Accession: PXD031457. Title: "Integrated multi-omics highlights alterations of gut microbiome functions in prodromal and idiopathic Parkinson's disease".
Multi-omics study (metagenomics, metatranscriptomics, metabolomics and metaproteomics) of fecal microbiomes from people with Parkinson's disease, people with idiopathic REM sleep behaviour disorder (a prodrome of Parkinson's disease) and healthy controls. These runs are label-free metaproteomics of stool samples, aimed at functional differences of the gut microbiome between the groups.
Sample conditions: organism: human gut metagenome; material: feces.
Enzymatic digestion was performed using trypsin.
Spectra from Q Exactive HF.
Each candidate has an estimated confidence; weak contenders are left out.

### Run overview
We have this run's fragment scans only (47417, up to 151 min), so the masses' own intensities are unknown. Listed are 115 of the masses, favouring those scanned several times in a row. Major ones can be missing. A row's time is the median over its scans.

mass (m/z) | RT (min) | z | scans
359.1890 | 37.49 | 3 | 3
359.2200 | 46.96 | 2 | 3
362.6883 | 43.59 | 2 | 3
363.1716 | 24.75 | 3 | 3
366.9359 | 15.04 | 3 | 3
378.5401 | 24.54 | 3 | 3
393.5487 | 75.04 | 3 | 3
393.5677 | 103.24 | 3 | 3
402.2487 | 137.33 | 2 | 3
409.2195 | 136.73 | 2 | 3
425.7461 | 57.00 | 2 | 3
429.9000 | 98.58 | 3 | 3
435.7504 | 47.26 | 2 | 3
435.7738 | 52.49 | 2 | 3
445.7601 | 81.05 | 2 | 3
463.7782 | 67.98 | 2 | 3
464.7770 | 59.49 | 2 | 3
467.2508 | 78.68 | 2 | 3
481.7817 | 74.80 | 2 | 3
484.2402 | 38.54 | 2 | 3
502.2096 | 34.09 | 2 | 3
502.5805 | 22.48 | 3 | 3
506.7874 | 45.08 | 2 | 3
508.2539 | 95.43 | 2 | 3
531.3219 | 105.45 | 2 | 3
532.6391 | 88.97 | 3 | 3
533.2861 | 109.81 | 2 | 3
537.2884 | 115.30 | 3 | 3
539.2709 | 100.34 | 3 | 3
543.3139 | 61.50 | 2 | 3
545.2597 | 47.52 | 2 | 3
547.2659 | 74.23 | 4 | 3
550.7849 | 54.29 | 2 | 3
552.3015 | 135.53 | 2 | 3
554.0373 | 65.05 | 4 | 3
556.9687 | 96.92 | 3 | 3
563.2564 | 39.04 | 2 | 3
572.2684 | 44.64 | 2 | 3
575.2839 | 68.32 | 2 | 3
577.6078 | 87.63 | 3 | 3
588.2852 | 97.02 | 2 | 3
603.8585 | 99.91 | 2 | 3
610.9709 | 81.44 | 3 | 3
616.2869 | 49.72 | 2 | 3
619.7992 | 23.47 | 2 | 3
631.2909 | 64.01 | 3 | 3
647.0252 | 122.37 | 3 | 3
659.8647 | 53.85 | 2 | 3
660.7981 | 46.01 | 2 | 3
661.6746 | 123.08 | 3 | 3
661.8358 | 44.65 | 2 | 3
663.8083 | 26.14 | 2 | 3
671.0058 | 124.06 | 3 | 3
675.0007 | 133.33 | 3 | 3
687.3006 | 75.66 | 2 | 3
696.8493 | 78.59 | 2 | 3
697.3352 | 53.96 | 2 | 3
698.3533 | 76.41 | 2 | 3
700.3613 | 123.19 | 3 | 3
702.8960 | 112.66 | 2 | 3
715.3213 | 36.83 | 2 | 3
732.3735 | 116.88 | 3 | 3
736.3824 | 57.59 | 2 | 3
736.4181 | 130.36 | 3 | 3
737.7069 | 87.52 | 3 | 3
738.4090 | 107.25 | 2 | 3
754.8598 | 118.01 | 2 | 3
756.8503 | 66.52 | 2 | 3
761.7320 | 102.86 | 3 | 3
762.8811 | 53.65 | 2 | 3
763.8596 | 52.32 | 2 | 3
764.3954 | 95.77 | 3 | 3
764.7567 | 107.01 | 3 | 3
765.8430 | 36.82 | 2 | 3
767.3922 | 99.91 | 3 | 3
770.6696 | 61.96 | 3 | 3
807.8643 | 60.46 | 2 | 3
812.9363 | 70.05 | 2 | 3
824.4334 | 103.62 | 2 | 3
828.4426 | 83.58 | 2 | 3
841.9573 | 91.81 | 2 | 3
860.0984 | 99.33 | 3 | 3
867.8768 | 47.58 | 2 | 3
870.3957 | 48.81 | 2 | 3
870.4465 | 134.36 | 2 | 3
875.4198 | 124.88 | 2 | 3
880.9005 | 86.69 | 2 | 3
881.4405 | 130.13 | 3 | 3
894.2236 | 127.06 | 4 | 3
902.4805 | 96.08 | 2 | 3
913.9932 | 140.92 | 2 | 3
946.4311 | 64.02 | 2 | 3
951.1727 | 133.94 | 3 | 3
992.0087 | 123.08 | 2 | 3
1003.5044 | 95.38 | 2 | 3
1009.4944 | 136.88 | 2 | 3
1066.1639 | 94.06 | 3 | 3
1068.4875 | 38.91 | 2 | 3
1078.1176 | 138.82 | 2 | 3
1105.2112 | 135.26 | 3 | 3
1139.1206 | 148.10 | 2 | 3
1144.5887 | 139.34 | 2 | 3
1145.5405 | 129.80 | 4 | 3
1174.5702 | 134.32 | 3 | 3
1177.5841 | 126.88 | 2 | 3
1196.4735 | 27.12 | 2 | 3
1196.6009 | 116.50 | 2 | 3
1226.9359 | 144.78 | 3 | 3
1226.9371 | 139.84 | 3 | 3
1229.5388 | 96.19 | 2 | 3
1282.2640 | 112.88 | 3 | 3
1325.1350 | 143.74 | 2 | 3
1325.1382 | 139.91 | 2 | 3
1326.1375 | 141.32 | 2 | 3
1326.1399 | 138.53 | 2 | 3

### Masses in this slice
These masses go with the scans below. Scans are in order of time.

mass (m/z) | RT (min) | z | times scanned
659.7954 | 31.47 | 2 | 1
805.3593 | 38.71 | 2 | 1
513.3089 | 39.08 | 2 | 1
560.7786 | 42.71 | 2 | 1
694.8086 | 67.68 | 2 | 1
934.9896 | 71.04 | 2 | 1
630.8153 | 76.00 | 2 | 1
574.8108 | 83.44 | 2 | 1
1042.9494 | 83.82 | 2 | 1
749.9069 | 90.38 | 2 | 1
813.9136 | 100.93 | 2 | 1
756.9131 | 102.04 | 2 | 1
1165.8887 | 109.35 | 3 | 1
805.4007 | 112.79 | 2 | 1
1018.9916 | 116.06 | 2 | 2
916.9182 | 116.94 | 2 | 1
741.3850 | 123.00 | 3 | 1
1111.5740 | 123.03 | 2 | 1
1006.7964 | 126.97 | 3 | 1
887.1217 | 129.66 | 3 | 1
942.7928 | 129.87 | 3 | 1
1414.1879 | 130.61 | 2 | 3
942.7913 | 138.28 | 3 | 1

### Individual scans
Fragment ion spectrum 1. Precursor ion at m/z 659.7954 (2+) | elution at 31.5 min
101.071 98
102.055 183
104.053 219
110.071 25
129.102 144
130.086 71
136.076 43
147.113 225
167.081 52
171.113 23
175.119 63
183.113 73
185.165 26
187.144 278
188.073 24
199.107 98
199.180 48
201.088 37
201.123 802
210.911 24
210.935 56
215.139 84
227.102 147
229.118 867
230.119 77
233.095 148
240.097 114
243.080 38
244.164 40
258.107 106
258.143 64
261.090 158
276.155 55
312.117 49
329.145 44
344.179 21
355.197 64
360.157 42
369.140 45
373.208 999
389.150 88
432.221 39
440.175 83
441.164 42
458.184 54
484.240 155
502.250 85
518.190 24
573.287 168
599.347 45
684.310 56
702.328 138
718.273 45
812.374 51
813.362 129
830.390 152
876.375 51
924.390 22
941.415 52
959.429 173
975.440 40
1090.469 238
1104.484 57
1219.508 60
Matched peaks:
101.07  imm(Q)
102.06  imm(E)
104.05  imm(M)
129.10  y(1)-H2O
130.09  y(1)-NH3
147.11  y(1)
199.11  int EP-CO
201.09  int EA
201.12  a(2)
227.10  int EP
229.12  b(2)
230.12  b(2) isotope
233.10  int EM-CO
240.10  int EQ-H2O
243.08  int EM-H2O
258.11  int EQ
258.14  y(2)-H2O
261.09  int EM
276.16  y(2)
329.15  int QEA
355.20  y(3)-H2O
360.16  b(3)
373.21  y(3)
389.15  int MEQ
458.18  int EQEA
484.24  y(4)-H2O
502.25  y(4)
518.19  int EMEQ
573.29  y(5)
684.31  y(6)-H2O
702.33  y(6)
812.37  y(7)-H2O
813.36  y(7)-NH3
830.39  y(7)
941.42  y(8)-H2O
959.43  y(8)
1090.47  y(9)
1219.51  y(10)
What it could be:
1. VEMEQEAEPEK - confident, 99%

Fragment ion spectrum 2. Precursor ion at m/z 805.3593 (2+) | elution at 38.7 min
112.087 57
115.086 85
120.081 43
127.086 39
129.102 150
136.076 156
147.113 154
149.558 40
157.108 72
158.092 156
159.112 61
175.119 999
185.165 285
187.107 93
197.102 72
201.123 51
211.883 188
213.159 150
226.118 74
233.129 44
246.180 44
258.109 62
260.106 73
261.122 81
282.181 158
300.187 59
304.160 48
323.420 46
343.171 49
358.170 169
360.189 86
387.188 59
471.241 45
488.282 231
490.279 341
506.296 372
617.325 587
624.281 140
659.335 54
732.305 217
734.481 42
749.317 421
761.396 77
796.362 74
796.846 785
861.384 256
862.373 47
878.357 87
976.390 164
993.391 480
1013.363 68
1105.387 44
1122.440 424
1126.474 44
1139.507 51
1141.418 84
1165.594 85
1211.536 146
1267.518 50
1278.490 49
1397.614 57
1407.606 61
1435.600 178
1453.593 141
Matched peaks:
112.09  imm(R-NH3)
136.08  imm(Y)
157.11  y(1)-H2O
158.09  y(1)-NH3
175.12  y(1)
197.10  b(2)-NH3
258.11  int EQ
304.16  y(2)
343.17  b(3)
358.17  y(3)-NH3
488.28  y(4)
617.33  y(5)
732.31  b(6)-NH3
749.32  b(6)
796.36  precursor-H2O++
796.85  precursor-NH3++
861.38  y(7)
878.36  b(7)
993.39  b(8)
1105.39  b(9)-NH3
1122.44  b(9)
1139.51  y(9)
1267.52  y(10)
1407.61  a(12)
1435.60  b(12)
1453.59  y(12)
What it could be:
1. RGEQYDEDEIAER - confident, 99%

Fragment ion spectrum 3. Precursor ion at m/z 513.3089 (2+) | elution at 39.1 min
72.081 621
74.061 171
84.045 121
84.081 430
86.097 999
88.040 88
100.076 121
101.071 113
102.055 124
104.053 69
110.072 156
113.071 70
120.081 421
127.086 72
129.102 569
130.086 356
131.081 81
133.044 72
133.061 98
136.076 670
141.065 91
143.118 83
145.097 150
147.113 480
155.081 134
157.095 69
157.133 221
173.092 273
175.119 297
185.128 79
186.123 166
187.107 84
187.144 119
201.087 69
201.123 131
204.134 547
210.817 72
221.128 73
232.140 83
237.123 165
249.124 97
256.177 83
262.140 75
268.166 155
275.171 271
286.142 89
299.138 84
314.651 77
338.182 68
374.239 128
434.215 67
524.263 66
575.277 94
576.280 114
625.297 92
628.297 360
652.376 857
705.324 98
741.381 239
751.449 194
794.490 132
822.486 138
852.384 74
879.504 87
Matched peaks:
72.08  imm(V)
84.08  imm(K-NH3)
86.10  imm(L/I)
88.04  imm(D)
129.10  y(1)-H2O
130.09  y(1)-NH3
147.11  y(1)
186.12  y(2)-H2O
187.11  y(2)-NH3
204.13  y(2)
256.18  b(2)
275.17  y(3)
286.14  int ADV
374.24  y(4)
652.38  b(6)
751.45  b(7)
794.49  a(8)
822.49  b(8)
879.50  b(9)
What it could be:
1. RVPLADVAGK - confident, 99%

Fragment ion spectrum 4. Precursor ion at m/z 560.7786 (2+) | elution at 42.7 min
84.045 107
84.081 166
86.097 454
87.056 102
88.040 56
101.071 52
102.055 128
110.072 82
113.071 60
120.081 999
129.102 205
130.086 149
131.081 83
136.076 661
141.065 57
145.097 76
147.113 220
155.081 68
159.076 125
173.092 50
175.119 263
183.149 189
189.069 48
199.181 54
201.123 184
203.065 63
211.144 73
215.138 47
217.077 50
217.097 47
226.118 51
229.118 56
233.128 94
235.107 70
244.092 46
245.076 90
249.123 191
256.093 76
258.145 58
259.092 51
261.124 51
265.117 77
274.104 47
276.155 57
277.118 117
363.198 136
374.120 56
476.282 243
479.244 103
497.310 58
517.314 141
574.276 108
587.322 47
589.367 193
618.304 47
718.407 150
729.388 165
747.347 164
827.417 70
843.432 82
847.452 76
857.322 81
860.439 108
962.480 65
Matched peaks:
84.05  imm(E-H2O)
86.10  imm(L/I)
88.04  imm(D)
102.06  imm(E)
131.08  a(2)
141.07  b(2)-H2O
159.08  b(2)
175.12  y(1)
256.09  b(3)-H2O
274.10  b(3)
363.20  y(3)
374.12  int DEE
476.28  y(4)
589.37  y(5)
718.41  y(6)
847.45  y(7)
962.48  y(8)
What it could be:
1. ASDEEILTSR - confident, 99%

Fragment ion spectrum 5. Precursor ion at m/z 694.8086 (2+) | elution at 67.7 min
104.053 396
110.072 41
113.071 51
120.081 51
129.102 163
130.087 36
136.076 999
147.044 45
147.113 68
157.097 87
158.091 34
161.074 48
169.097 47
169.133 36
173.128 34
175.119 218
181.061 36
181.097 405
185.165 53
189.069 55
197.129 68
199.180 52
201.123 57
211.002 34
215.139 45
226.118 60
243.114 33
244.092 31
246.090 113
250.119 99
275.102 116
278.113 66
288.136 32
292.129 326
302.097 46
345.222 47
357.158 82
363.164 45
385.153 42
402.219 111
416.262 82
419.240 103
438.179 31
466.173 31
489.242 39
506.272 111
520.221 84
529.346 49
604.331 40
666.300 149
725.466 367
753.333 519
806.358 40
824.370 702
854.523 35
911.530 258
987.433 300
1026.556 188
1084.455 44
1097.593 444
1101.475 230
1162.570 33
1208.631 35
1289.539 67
Matched peaks:
104.05  imm(M)
120.08  imm(F)
129.10  a(2)
136.08  imm(Y)
157.10  b(2)
158.09  y(1)-NH3
161.07  int GM-CO
175.12  y(1)
189.07  int GM
246.09  int MN
250.12  int NY-CO
278.11  int NY
288.14  b(3)
385.15  b(4)-NH3
419.24  y(3)
466.17  int GMNY
489.24  y(4)-NH3
506.27  y(4)
666.30  y(5)
753.33  y(6)
806.36  y(7)-H2O
824.37  y(7)
987.43  y(8)
1084.46  y(9)-NH3
1101.48  y(9)
1289.54  y(11)
What it could be:
1. VGMNYASC[+57.0215]SPFR - confident, 99%

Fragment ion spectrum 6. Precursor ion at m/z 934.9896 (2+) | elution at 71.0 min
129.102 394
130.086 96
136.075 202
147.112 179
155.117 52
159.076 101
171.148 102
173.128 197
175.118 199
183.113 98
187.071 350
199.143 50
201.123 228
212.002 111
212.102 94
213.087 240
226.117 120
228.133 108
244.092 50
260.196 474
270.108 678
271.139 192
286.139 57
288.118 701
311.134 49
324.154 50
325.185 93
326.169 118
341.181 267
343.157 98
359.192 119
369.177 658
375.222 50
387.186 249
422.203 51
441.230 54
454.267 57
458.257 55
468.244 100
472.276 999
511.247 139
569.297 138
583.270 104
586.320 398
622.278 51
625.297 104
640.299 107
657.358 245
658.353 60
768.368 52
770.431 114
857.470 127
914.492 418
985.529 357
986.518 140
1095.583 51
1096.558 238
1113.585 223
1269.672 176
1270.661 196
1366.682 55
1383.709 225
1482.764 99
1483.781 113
Matched peaks:
129.10  y(1)-H2O
130.09  y(1)-NH3
147.11  y(1)
159.08  a(2)
171.15  int VV-CO
173.13  int TV-CO
183.11  int TV-H2O
187.07  b(2)
199.14  int VV
201.12  int TV
212.10  int NP
213.09  int PD
228.13  int VQ
260.20  y(2)
270.11  b(3)-H2O
271.14  int VNG
288.12  b(3)
326.17  int PDL
359.19  a(4)
369.18  b(4)-H2O
375.22  y(3)
387.19  b(4)
454.27  y(4)-H2O
468.24  b(5)-H2O
472.28  y(4)
569.30  y(5)-NH3
583.27  b(6)-NH3
586.32  y(5)
640.30  b(7)-NH3
657.36  y(6)
770.43  y(7)
857.47  y(8)
914.49  y(9)
985.53  y(10)
1095.58  y(11)-H2O
1096.56  y(11)-NH3
1113.59  y(11)
1269.67  y(13)
1366.68  y(14)-NH3
1383.71  y(14)
What it could be:
1. GETVVNGVQAGSLANPDLK - confident, 99%

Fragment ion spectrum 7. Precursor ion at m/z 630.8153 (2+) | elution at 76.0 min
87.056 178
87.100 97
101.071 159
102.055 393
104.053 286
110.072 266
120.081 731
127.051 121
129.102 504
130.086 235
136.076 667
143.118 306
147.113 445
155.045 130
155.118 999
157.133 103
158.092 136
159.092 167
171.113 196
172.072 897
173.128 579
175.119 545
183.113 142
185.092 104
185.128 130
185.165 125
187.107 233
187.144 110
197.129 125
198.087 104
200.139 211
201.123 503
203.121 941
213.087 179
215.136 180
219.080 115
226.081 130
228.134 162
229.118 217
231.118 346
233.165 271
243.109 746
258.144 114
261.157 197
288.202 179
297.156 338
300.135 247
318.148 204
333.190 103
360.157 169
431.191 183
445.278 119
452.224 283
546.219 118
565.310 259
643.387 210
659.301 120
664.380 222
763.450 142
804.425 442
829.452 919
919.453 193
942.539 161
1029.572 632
Matched peaks:
87.06  imm(N)
120.08  imm(F)
129.10  y(1)-H2O
130.09  y(1)-NH3
147.11  y(1)
155.05  b(2)-NH3
172.07  b(2)
226.08  b(3)-NH3
243.11  b(3)
261.16  y(2)
360.16  int DPF
431.19  int PFDA
445.28  y(4)
804.43  y(7)
919.45  y(8)
What it could be:
1. GNAVDPFDALNK - confident, 99%

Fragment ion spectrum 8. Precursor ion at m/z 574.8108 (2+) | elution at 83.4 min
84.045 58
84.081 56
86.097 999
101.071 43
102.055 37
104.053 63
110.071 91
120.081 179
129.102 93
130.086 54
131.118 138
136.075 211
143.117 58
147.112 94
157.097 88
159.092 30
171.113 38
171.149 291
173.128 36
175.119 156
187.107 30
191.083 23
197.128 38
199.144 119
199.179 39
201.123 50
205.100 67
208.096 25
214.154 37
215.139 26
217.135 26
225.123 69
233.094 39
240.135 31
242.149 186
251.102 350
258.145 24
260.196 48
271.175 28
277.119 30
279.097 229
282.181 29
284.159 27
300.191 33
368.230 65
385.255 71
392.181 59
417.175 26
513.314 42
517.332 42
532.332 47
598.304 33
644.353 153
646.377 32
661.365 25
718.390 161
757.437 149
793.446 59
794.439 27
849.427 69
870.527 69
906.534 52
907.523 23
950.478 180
Matched peaks:
84.05  imm(E-H2O)
86.10  imm(L/I)
102.06  imm(E)
104.05  imm(M)
171.15  a(2)
173.13  int VT-CO
175.12  y(1)
199.14  b(2)
201.12  int VT
205.10  int TM-CO
233.09  int TM
271.18  y(2)-NH3
282.18  b(3)-H2O
300.19  b(3)
532.33  y(4)
661.37  y(5)
718.39  y(6)
849.43  y(7)
950.48  y(8)
What it could be:
1. VVTMGEIMLR - confident, 99%

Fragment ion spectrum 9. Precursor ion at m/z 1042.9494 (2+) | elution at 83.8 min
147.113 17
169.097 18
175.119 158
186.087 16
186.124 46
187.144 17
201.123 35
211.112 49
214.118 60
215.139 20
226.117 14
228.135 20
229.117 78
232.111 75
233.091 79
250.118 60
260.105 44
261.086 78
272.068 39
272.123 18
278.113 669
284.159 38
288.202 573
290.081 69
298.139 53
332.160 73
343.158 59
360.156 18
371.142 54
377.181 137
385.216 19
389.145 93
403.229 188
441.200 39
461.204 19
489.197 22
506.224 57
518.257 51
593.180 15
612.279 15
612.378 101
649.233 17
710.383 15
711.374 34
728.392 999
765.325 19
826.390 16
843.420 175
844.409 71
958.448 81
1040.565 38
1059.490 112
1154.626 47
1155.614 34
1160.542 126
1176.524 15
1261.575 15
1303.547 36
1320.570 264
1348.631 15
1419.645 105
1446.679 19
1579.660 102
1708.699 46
Matched peaks:
175.12  y(1)
186.12  int NV-CO
201.12  int VE-CO
214.12  int NV
229.12  int VE
250.12  a(2)
260.11  b(2)-H2O
261.09  b(2)-NH3
272.07  int EC[+57.0215]-H2O
278.11  b(2)
288.20  y(2)
290.08  int EC[+57.0215]
343.16  int NVE
360.16  b(3)-NH3
377.18  b(3)
385.22  y(3)-H2O
403.23  y(3)
441.20  int DDPI
489.20  b(4)-NH3
506.22  b(4)
518.26  y(4)
649.23  b(5)-NH3
710.38  y(6)-H2O
728.39  y(6)
765.33  b(6)
826.39  y(7)-NH3
843.42  y(7)
958.45  y(8)
1059.49  y(9)
1160.54  y(10)
1303.55  y(11)-NH3
1320.57  y(11)
1419.65  y(12)
1579.66  y(13)
1708.70  y(14)
What it could be:
1. YNVEC[+57.0215]VC[+57.0215]TTDDPIDDLR - confident, 99%

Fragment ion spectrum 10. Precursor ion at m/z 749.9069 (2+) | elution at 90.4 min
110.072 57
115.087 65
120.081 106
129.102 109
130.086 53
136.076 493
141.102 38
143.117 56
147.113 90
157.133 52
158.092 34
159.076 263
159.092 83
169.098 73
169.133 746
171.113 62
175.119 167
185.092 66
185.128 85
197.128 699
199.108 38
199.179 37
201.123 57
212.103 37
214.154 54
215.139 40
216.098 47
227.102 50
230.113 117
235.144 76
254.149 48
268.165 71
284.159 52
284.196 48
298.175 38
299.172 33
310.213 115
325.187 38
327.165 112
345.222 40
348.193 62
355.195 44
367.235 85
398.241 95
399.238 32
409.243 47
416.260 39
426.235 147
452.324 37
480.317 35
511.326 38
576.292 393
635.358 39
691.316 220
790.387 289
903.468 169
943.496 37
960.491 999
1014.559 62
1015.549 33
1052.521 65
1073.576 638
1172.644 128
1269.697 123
Matched peaks:
141.10  int AP-CO
143.12  int IG-CO
158.09  y(1)-NH3
159.08  b(2)
169.10  int AP
169.13  int PV-CO
171.11  int IG
175.12  y(1)
197.13  int PV
212.10  b(3)-H2O
230.11  b(3)
268.17  int APV
284.20  int IGL
299.17  a(4)
310.21  int PVI
325.19  int GAPV
327.17  b(4)
345.22  y(3)
367.24  int PVIG
398.24  a(5)
399.24  y(4)-NH3
416.26  y(4)
426.24  b(5)
480.32  int PVIGL
576.29  y(5)
635.36  y(12)++
691.32  y(6)
790.39  y(7)
903.47  y(8)
960.49  y(9)
1073.58  y(10)
1172.64  y(11)
1269.70  y(12)
What it could be:
1. TGAPVIGLVDC[+57.0215]AGIR - confident, 99%

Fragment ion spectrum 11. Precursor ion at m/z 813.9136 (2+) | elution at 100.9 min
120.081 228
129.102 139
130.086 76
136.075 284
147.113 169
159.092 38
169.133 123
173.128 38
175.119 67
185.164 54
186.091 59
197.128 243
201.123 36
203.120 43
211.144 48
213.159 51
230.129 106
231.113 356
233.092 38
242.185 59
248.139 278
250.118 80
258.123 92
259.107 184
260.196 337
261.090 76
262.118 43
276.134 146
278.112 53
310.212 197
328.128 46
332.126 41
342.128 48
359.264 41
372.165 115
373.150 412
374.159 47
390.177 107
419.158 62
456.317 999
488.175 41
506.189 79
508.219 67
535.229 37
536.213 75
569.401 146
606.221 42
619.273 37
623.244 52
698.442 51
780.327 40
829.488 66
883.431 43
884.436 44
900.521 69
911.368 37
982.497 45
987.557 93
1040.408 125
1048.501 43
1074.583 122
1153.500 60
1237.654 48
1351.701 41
Matched peaks:
120.08  imm(F)
129.10  y(1)-H2O
130.09  y(1)-NH3
136.08  imm(Y)
147.11  y(1)
169.13  int PV-CO
185.16  int VL-CO
197.13  int PV
211.14  int IP
213.16  int VL
242.19  y(2)-H2O
248.14  a(2)
250.12  int NY-CO
258.12  b(2)-H2O
259.11  b(2)-NH3
260.20  y(2)
261.09  int ME
262.12  int FN
276.13  b(2)
278.11  int NY
310.21  int IPV
332.13  int AME
359.26  y(3)
372.17  b(3)-H2O
373.15  b(3)-NH3
390.18  b(3)
419.16  int SAME
456.32  y(4)
535.23  b(4)-H2O
536.21  b(4)-NH3
569.40  y(5)
623.24  b(5)-NH3
698.44  y(6)
780.33  b(7)-H2O
829.49  y(7)
900.52  y(8)
911.37  b(8)-H2O
987.56  y(9)
1040.41  b(9)-H2O
1074.58  y(10)
1153.50  b(10)-H2O
1237.65  y(11)
1351.70  y(12)
What it could be:
1. QFNYSSAMEIPVLK - confident, 99%

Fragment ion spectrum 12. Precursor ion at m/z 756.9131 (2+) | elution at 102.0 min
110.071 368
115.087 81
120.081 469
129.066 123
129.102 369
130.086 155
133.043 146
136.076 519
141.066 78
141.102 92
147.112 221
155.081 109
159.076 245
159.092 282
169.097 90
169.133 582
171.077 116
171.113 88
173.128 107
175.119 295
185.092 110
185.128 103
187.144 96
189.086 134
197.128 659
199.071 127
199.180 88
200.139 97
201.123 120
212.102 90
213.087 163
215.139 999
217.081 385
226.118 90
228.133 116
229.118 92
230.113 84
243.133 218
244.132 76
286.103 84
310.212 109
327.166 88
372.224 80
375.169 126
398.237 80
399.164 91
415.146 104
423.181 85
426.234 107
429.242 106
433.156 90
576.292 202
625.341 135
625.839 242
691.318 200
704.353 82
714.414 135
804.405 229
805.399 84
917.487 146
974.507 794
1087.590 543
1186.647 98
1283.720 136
Matched peaks: no assignments
What it could be: none found

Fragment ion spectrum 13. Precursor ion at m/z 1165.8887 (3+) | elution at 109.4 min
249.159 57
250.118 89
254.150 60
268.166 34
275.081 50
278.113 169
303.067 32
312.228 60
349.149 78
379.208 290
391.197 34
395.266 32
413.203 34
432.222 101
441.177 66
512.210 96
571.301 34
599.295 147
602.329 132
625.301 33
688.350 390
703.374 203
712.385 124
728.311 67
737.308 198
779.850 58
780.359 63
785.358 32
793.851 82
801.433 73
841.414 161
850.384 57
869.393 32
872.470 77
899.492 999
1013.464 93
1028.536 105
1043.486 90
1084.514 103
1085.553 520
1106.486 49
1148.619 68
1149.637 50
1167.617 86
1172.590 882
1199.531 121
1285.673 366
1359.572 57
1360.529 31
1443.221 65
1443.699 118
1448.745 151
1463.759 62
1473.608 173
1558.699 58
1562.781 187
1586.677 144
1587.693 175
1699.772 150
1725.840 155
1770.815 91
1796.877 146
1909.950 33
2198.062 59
Matched peaks:
249.16  a(2)
250.12  int YN-CO
275.08  int C[+57.0215]GG
278.11  int YN
349.15  int AYN
391.20  b(3)
432.22  y(4)
441.18  int YNY
512.21  int AYNY
571.30  a(5)
599.30  b(5)
602.33  y(6)
703.37  y(7)
712.39  b(6)
728.31  b(14)-H2O++
737.31  b(14)++
793.85  b(15)++
841.41  b(7)
850.38  b(16)++
899.49  y(9)
1013.46  b(9)
1028.54  y(10)
1084.51  b(10)
1085.55  y(11)
1172.59  y(12)
1199.53  b(11)
1285.67  y(13)
1359.57  b(12)
1448.75  y(14)
1473.61  b(14)
1558.70  a(15)
1562.78  y(15)
1586.68  b(15)
1587.69  b(15) isotope
1699.77  b(16)
1725.84  y(16)
1770.82  b(17)
1796.88  y(17)
1909.95  y(18)
What it could be:
1. LYNHALEGDADC[+57.0215]GGLIAYNYISGEPVTGLAEGR - confident, 99%

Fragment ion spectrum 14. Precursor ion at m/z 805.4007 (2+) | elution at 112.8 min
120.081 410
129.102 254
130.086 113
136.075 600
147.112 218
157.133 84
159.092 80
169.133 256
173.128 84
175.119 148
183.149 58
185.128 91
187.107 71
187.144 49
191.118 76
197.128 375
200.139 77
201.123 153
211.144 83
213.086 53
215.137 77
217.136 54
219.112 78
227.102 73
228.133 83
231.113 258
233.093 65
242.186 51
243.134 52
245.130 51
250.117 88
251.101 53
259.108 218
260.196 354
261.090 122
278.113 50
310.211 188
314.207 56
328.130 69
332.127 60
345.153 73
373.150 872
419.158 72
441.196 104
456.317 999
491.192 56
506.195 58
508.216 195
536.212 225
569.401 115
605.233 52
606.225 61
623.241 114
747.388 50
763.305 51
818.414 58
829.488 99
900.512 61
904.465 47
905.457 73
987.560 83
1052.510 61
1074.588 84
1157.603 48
Compared with scan 11, the neutral mass is about 17.03 Da lighter. The peaks in common include that scan's y(1), y(2), y(4), y(5), y(7), y(8), y(9) and y(10). Shifted by that mass: scan 11's b(2) to 259.11, b(3) to 373.15.
Matched peaks:
120.08  imm(F)
129.10  y(1)-H2O
130.09  y(1)-NH3
136.08  imm(Y)
147.11  y(1)
169.13  int PV-CO
183.15  int IP-CO
197.13  int PV
211.14  int IP
215.14  int EI-CO
231.11  a(2)
233.09  int ME-CO
242.19  y(2)-H2O
243.13  int EI
250.12  int NY-CO
251.10  int YS
259.11  b(2)
260.20  y(2)
261.09  int ME
278.11  int NY
310.21  int IPV
332.13  int AME
345.15  a(3)
373.15  b(3)
419.16  int SAME
456.32  y(4)
508.22  a(4)
536.21  b(4)
569.40  y(5)
605.23  b(5)-H2O
623.24  b(5)
763.31  b(7)-H2O
829.49  y(7)
900.51  y(8)
987.56  y(9)
1074.59  y(10)
What it could be:
1. [-17.0265]-QFNYSSAMEIPVLK - confident, 99%

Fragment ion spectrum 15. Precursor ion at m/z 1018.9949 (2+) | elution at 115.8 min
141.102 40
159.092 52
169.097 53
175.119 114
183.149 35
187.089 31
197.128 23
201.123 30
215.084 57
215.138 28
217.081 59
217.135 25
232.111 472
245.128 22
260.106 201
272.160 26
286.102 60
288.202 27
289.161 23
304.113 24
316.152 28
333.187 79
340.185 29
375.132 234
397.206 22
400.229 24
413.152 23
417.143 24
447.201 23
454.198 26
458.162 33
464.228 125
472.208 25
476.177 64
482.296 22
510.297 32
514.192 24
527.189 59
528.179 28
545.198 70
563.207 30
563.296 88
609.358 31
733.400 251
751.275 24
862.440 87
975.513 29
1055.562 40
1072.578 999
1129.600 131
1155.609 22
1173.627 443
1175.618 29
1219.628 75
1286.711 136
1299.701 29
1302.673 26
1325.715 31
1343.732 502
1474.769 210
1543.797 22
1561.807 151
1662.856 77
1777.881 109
Matched peaks:
175.12  y(1)
197.13  int LT-H2O
215.14  int LT
217.08  int DT
232.11  a(2)
260.11  b(2)
272.16  int GLT
286.10  int DTS-H2O
304.11  int DTS
316.15  int VDT
333.19  y(3)
340.19  int PLE
375.13  b(3)
397.21  int PLEG
447.20  y(4)-NH3
464.23  y(4)
476.18  b(4)
545.20  b(5)-H2O
563.21  b(5)
563.30  y(5)
609.36  int PLEGLV
733.40  y(7)
751.28  b(7)
862.44  y(8)
1055.56  y(10)-NH3
1072.58  y(10)
1155.61  y(11)-H2O
1173.63  y(11)
1286.71  y(12)
1325.72  y(13)-H2O
1343.73  y(13)
1474.77  y(14)
1543.80  y(15)-H2O
1561.81  y(15)
1662.86  y(16)
1777.88  y(17)
What it could be:
1. C[+57.0215]VDTSMGLTPLEGLVMGTR - confident, 99%

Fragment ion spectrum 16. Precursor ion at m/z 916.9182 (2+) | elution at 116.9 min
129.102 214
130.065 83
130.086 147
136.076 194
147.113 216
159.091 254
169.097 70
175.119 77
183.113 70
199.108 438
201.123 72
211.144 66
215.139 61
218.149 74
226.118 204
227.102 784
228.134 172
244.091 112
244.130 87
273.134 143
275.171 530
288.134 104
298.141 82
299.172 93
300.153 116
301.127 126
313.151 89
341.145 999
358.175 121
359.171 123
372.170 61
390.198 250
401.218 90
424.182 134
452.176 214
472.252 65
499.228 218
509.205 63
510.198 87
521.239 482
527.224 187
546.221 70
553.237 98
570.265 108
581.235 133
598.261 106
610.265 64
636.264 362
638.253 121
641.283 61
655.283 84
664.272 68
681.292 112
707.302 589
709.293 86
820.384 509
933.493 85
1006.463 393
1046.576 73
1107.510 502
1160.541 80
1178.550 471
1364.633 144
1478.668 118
Matched peaks:
129.10  y(1)-H2O
130.09  y(1)-NH3
147.11  y(1)
159.09  imm(W)
169.10  int AP
199.11  int PE-CO
201.12  y(2)-NH3
218.15  y(2)
226.12  b(3)
227.10  int PE
244.09  int EN
273.13  int NW-CO
275.17  y(3)
288.13  int TW
298.14  int APE
300.15  int LAD
301.13  int NW
341.15  int PEN
359.17  int WAT
390.20  y(4)
401.22  int TWL
452.18  b(5)-NH3
472.25  int ATWL
521.24  y(5)
527.22  int PENW
598.26  int PENWA
636.26  y(6)
638.25  b(6)-NH3
655.28  b(6)
707.30  y(7)
709.29  b(7)-NH3
820.38  y(8)
1006.46  y(9)
1107.51  y(10)
1160.54  y(11)-H2O
1178.55  y(11)
1364.63  y(12)
1478.67  y(13)
What it could be:
1. GAPENWATWLADMDGAK - confident, 99%

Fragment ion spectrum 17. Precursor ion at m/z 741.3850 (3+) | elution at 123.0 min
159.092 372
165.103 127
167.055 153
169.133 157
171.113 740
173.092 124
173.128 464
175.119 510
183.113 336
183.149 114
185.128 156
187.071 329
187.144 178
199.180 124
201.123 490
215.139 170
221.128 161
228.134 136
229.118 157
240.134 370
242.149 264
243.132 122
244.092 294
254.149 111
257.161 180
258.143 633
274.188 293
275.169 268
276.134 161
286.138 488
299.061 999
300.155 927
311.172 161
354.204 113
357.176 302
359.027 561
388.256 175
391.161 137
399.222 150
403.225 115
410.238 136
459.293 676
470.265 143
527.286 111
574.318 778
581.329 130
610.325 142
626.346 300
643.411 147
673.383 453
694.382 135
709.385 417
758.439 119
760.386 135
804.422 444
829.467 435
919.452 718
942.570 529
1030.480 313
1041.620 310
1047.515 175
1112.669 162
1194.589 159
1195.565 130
Matched peaks:
171.11  b(2)
228.13  int VAG
257.16  y(2)-H2O
258.14  y(2)-NH3
275.17  y(2)
286.14  int GEV
300.16  b(3)
357.18  int GEVA
388.26  y(3)
391.16  int FQD
399.22  b(4)
459.29  y(4)
470.27  b(5)
527.29  b(6)
574.32  y(5)
626.35  b(7)
673.38  y(6)
709.39  b(8)-H2O
804.42  y(7)
919.45  y(8)
1030.48  y(9)-NH3
1047.52  y(9)
1194.59  y(10)
What it could be:
1. LGEVAGVTVTTFQDMVDALQK - confident, 99%

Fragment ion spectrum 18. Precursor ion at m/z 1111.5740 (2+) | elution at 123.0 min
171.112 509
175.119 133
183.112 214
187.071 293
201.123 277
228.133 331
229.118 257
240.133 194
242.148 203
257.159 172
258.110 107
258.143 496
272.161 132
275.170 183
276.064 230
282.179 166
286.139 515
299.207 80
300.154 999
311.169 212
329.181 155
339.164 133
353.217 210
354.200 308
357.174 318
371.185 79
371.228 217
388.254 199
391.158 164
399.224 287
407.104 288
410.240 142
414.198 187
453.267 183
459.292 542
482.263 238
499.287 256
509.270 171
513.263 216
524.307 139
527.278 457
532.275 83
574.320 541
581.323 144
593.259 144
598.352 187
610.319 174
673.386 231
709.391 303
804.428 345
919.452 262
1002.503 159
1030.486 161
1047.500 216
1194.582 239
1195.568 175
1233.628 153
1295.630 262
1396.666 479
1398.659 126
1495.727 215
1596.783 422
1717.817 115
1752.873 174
Same neutral mass as scan 17, in a different charge state and at about the same time. Shared peaks include scan 17's y(3), y(4), y(5), y(6), y(7), y(8), y(9) and y(10).
Matched peaks:
171.11  b(2)
183.11  int VT-H2O
187.07  int GE
201.12  int VT
228.13  int VAG
229.12  int EV
242.15  int LQ
257.16  y(2)-H2O
258.14  y(2)-NH3
272.16  a(3)
275.17  y(2)
286.14  int GEV
300.15  b(3)
329.18  int AGVT
357.17  int GEVA
371.23  y(3)-NH3
388.25  y(3)
391.16  int FQD
399.22  b(4)
459.29  y(4)
499.29  a(6)
509.27  b(6)-H2O
527.28  b(6)
574.32  y(5)
673.39  y(6)
709.39  b(8)-H2O
804.43  y(7)
919.45  y(8)
1030.49  y(9)-NH3
1047.50  y(9)
1194.58  y(10)
1295.63  y(11)
1396.67  y(12)
1495.73  y(13)
1596.78  y(14)
1752.87  y(16)
What it could be:
1. LGEVAGVTVTTFQDMVDALQK - confident, 99%

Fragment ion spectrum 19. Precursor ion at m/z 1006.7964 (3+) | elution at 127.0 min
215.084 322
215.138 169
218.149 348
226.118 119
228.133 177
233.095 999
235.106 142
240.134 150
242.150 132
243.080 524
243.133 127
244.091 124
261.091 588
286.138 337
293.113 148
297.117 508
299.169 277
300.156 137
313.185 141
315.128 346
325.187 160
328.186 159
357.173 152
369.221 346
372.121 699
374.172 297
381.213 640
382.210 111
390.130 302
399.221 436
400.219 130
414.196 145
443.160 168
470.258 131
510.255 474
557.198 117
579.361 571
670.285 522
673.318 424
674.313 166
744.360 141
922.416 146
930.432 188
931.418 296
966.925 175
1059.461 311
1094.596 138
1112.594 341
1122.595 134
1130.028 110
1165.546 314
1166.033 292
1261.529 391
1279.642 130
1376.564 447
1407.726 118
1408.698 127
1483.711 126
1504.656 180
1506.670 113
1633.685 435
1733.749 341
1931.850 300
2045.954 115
Matched peaks: no assignments
What it could be: no confident match

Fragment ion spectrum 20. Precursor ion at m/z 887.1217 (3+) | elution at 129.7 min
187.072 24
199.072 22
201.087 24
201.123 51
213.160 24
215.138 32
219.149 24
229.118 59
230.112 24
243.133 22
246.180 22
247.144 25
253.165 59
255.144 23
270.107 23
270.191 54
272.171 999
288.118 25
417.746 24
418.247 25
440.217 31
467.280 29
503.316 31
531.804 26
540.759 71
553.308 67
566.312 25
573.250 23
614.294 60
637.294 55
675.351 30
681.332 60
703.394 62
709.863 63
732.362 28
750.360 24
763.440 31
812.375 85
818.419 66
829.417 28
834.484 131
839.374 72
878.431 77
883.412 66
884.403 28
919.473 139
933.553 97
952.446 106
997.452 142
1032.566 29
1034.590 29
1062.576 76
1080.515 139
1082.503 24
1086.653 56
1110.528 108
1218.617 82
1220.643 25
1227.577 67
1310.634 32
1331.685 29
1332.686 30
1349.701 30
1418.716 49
Matched peaks:
187.07  int GE
201.09  int AE
201.12  int SL
229.12  int VE
253.17  b(2)-NH3
255.14  y(2)-NH3
270.11  int ESA-H2O
270.19  b(2)
272.17  y(2)
288.12  int ESA
417.75  b(8)++
418.25  b(8)++ isotope
467.28  b(9)++
531.80  b(10)++
553.31  b(5)
566.31  b(11)-H2O++
675.35  b(13)++
681.33  y(5)
709.86  b(14)-H2O++
763.44  b(7)
812.38  y(6)
834.48  b(8)
883.41  y(7)
933.55  b(9)
997.45  y(8)
1034.59  a(10)
1062.58  b(10)
1110.53  y(9)
1220.64  b(12)
1310.63  y(11)
1331.69  b(13)-H2O
1332.69  b(13)-NH3
1349.70  b(13)
1418.72  b(14)-H2O
What it could be:
1. IRPGEPLAVESAESLINAMFFDPR - confident, 99%

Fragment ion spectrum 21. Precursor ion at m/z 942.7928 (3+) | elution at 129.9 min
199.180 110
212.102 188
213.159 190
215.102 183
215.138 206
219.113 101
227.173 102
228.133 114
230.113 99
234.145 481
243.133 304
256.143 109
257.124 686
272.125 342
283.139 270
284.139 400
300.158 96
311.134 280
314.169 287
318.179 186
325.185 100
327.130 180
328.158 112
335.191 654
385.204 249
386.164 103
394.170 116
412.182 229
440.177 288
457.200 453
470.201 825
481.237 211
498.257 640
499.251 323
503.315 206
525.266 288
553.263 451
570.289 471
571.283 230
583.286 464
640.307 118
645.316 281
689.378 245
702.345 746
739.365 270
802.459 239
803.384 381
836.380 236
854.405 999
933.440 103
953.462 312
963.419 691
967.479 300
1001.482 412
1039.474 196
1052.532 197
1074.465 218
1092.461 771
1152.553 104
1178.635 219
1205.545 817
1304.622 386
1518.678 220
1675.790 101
Matched peaks:
213.16  int VL
215.10  int VD
215.14  int EL-CO
234.15  y(2)
243.13  int EL
256.14  int PW-CO
257.12  b(3)
272.13  int AAE
284.14  int PW
311.13  b(4)-NH3
314.17  int AEL
328.16  b(4)
335.19  y(3)
385.20  int AAEL
386.16  int NAAE
412.18  int FYT
440.18  b(5)-NH3
457.20  b(5)
470.20  int PWGE
481.24  y(4)-NH3
498.26  y(4)
553.26  b(6)-NH3
570.29  b(6)
583.29  int PWGEI
640.31  int PWGEIG
645.32  y(5)
702.35  y(6)
803.38  y(7)
836.38  b(8)-NH3
963.42  y(8)
1039.47  b(10)
1074.47  y(9)-H2O
1092.46  y(9)
1152.55  b(11)
1205.55  y(10)
1304.62  y(11)
What it could be:
1. ANAAELPWGEIGVDVVLEC[+57.0215]TGFYTSK - confident, 99%

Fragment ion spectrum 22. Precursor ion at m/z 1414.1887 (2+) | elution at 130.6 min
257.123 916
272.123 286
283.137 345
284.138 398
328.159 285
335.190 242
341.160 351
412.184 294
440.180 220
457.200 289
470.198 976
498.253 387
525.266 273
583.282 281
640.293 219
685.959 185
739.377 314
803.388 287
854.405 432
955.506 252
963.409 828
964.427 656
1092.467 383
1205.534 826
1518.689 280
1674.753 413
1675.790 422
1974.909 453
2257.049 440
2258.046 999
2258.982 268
Matched peaks:
257.12  b(3)
272.12  int AAE
284.14  int PW
328.16  b(4)
335.19  y(3)
341.16  int PWG
412.18  int FYT
440.18  b(5)-NH3
457.20  b(5)
470.20  int PWGE
498.25  y(4)
583.28  int PWGEI
803.39  y(7)
963.41  y(8)
1092.47  y(9)
1205.53  y(10)
1518.69  y(13)
2257.05  y(20)
2258.05  y(20) isotope
What it could be:
1. ANAAELPWGEIGVDVVLEC[+57.0215]TGFYTSK at M+1 - fairly confident, 90%

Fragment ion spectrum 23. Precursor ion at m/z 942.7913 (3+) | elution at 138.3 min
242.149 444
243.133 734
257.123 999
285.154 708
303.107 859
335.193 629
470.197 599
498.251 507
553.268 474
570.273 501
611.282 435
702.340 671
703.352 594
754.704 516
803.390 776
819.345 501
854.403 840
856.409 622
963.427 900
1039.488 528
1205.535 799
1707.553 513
The same precursor as scan 21, but 8 min later. Shared peaks include scan 21's b(3), b(10), y(3), y(4), y(6), y(7), y(8) and y(10).
Matched peaks:
243.13  int EL
257.12  b(3)
335.19  y(3)
498.25  y(4)
553.27  b(6)-NH3
702.34  y(6)
803.39  y(7)
963.43  y(8)
1039.49  b(10)
1205.54  y(10)
What it could be:
1. ANAAELPWGEIGVDVVLEC[+57.0215]TGFYTSK - fairly confident, 90%

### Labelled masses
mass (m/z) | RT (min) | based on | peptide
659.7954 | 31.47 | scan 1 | VEMEQEAEPEK
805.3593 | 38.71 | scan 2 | RGEQYDEDEIAER
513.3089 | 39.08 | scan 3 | RVPLADVAGK
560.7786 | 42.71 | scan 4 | ASDEEILTSR
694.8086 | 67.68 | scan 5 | VGMNYASC[+57.0215]SPFR
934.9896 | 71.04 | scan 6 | GETVVNGVQAGSLANPDLK
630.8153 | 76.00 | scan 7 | GNAVDPFDALNK
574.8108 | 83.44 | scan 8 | VVTMGEIMLR
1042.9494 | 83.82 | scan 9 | YNVEC[+57.0215]VC[+57.0215]TTDDPIDDLR
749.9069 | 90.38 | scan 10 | TGAPVIGLVDC[+57.0215]AGIR
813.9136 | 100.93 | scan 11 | QFNYSSAMEIPVLK
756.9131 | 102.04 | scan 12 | not assigned
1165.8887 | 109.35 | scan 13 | LYNHALEGDADC[+57.0215]GGLIAYNYISGEPVTGLAEGR
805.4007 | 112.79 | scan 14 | [-17.0265]-QFNYSSAMEIPVLK
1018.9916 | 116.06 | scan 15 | C[+57.0215]VDTSMGLTPLEGLVMGTR
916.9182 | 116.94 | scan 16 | GAPENWATWLADMDGAK
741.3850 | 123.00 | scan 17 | LGEVAGVTVTTFQDMVDALQK
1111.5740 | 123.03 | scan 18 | LGEVAGVTVTTFQDMVDALQK
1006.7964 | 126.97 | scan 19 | not assigned
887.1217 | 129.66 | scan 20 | IRPGEPLAVESAESLINAMFFDPR
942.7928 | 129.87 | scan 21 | ANAAELPWGEIGVDVVLEC[+57.0215]TGFYTSK
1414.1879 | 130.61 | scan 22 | ANAAELPWGEIGVDVVLEC[+57.0215]TGFYTSK at M+1
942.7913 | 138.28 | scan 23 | ANAAELPWGEIGVDVVLEC[+57.0215]TGFYTSK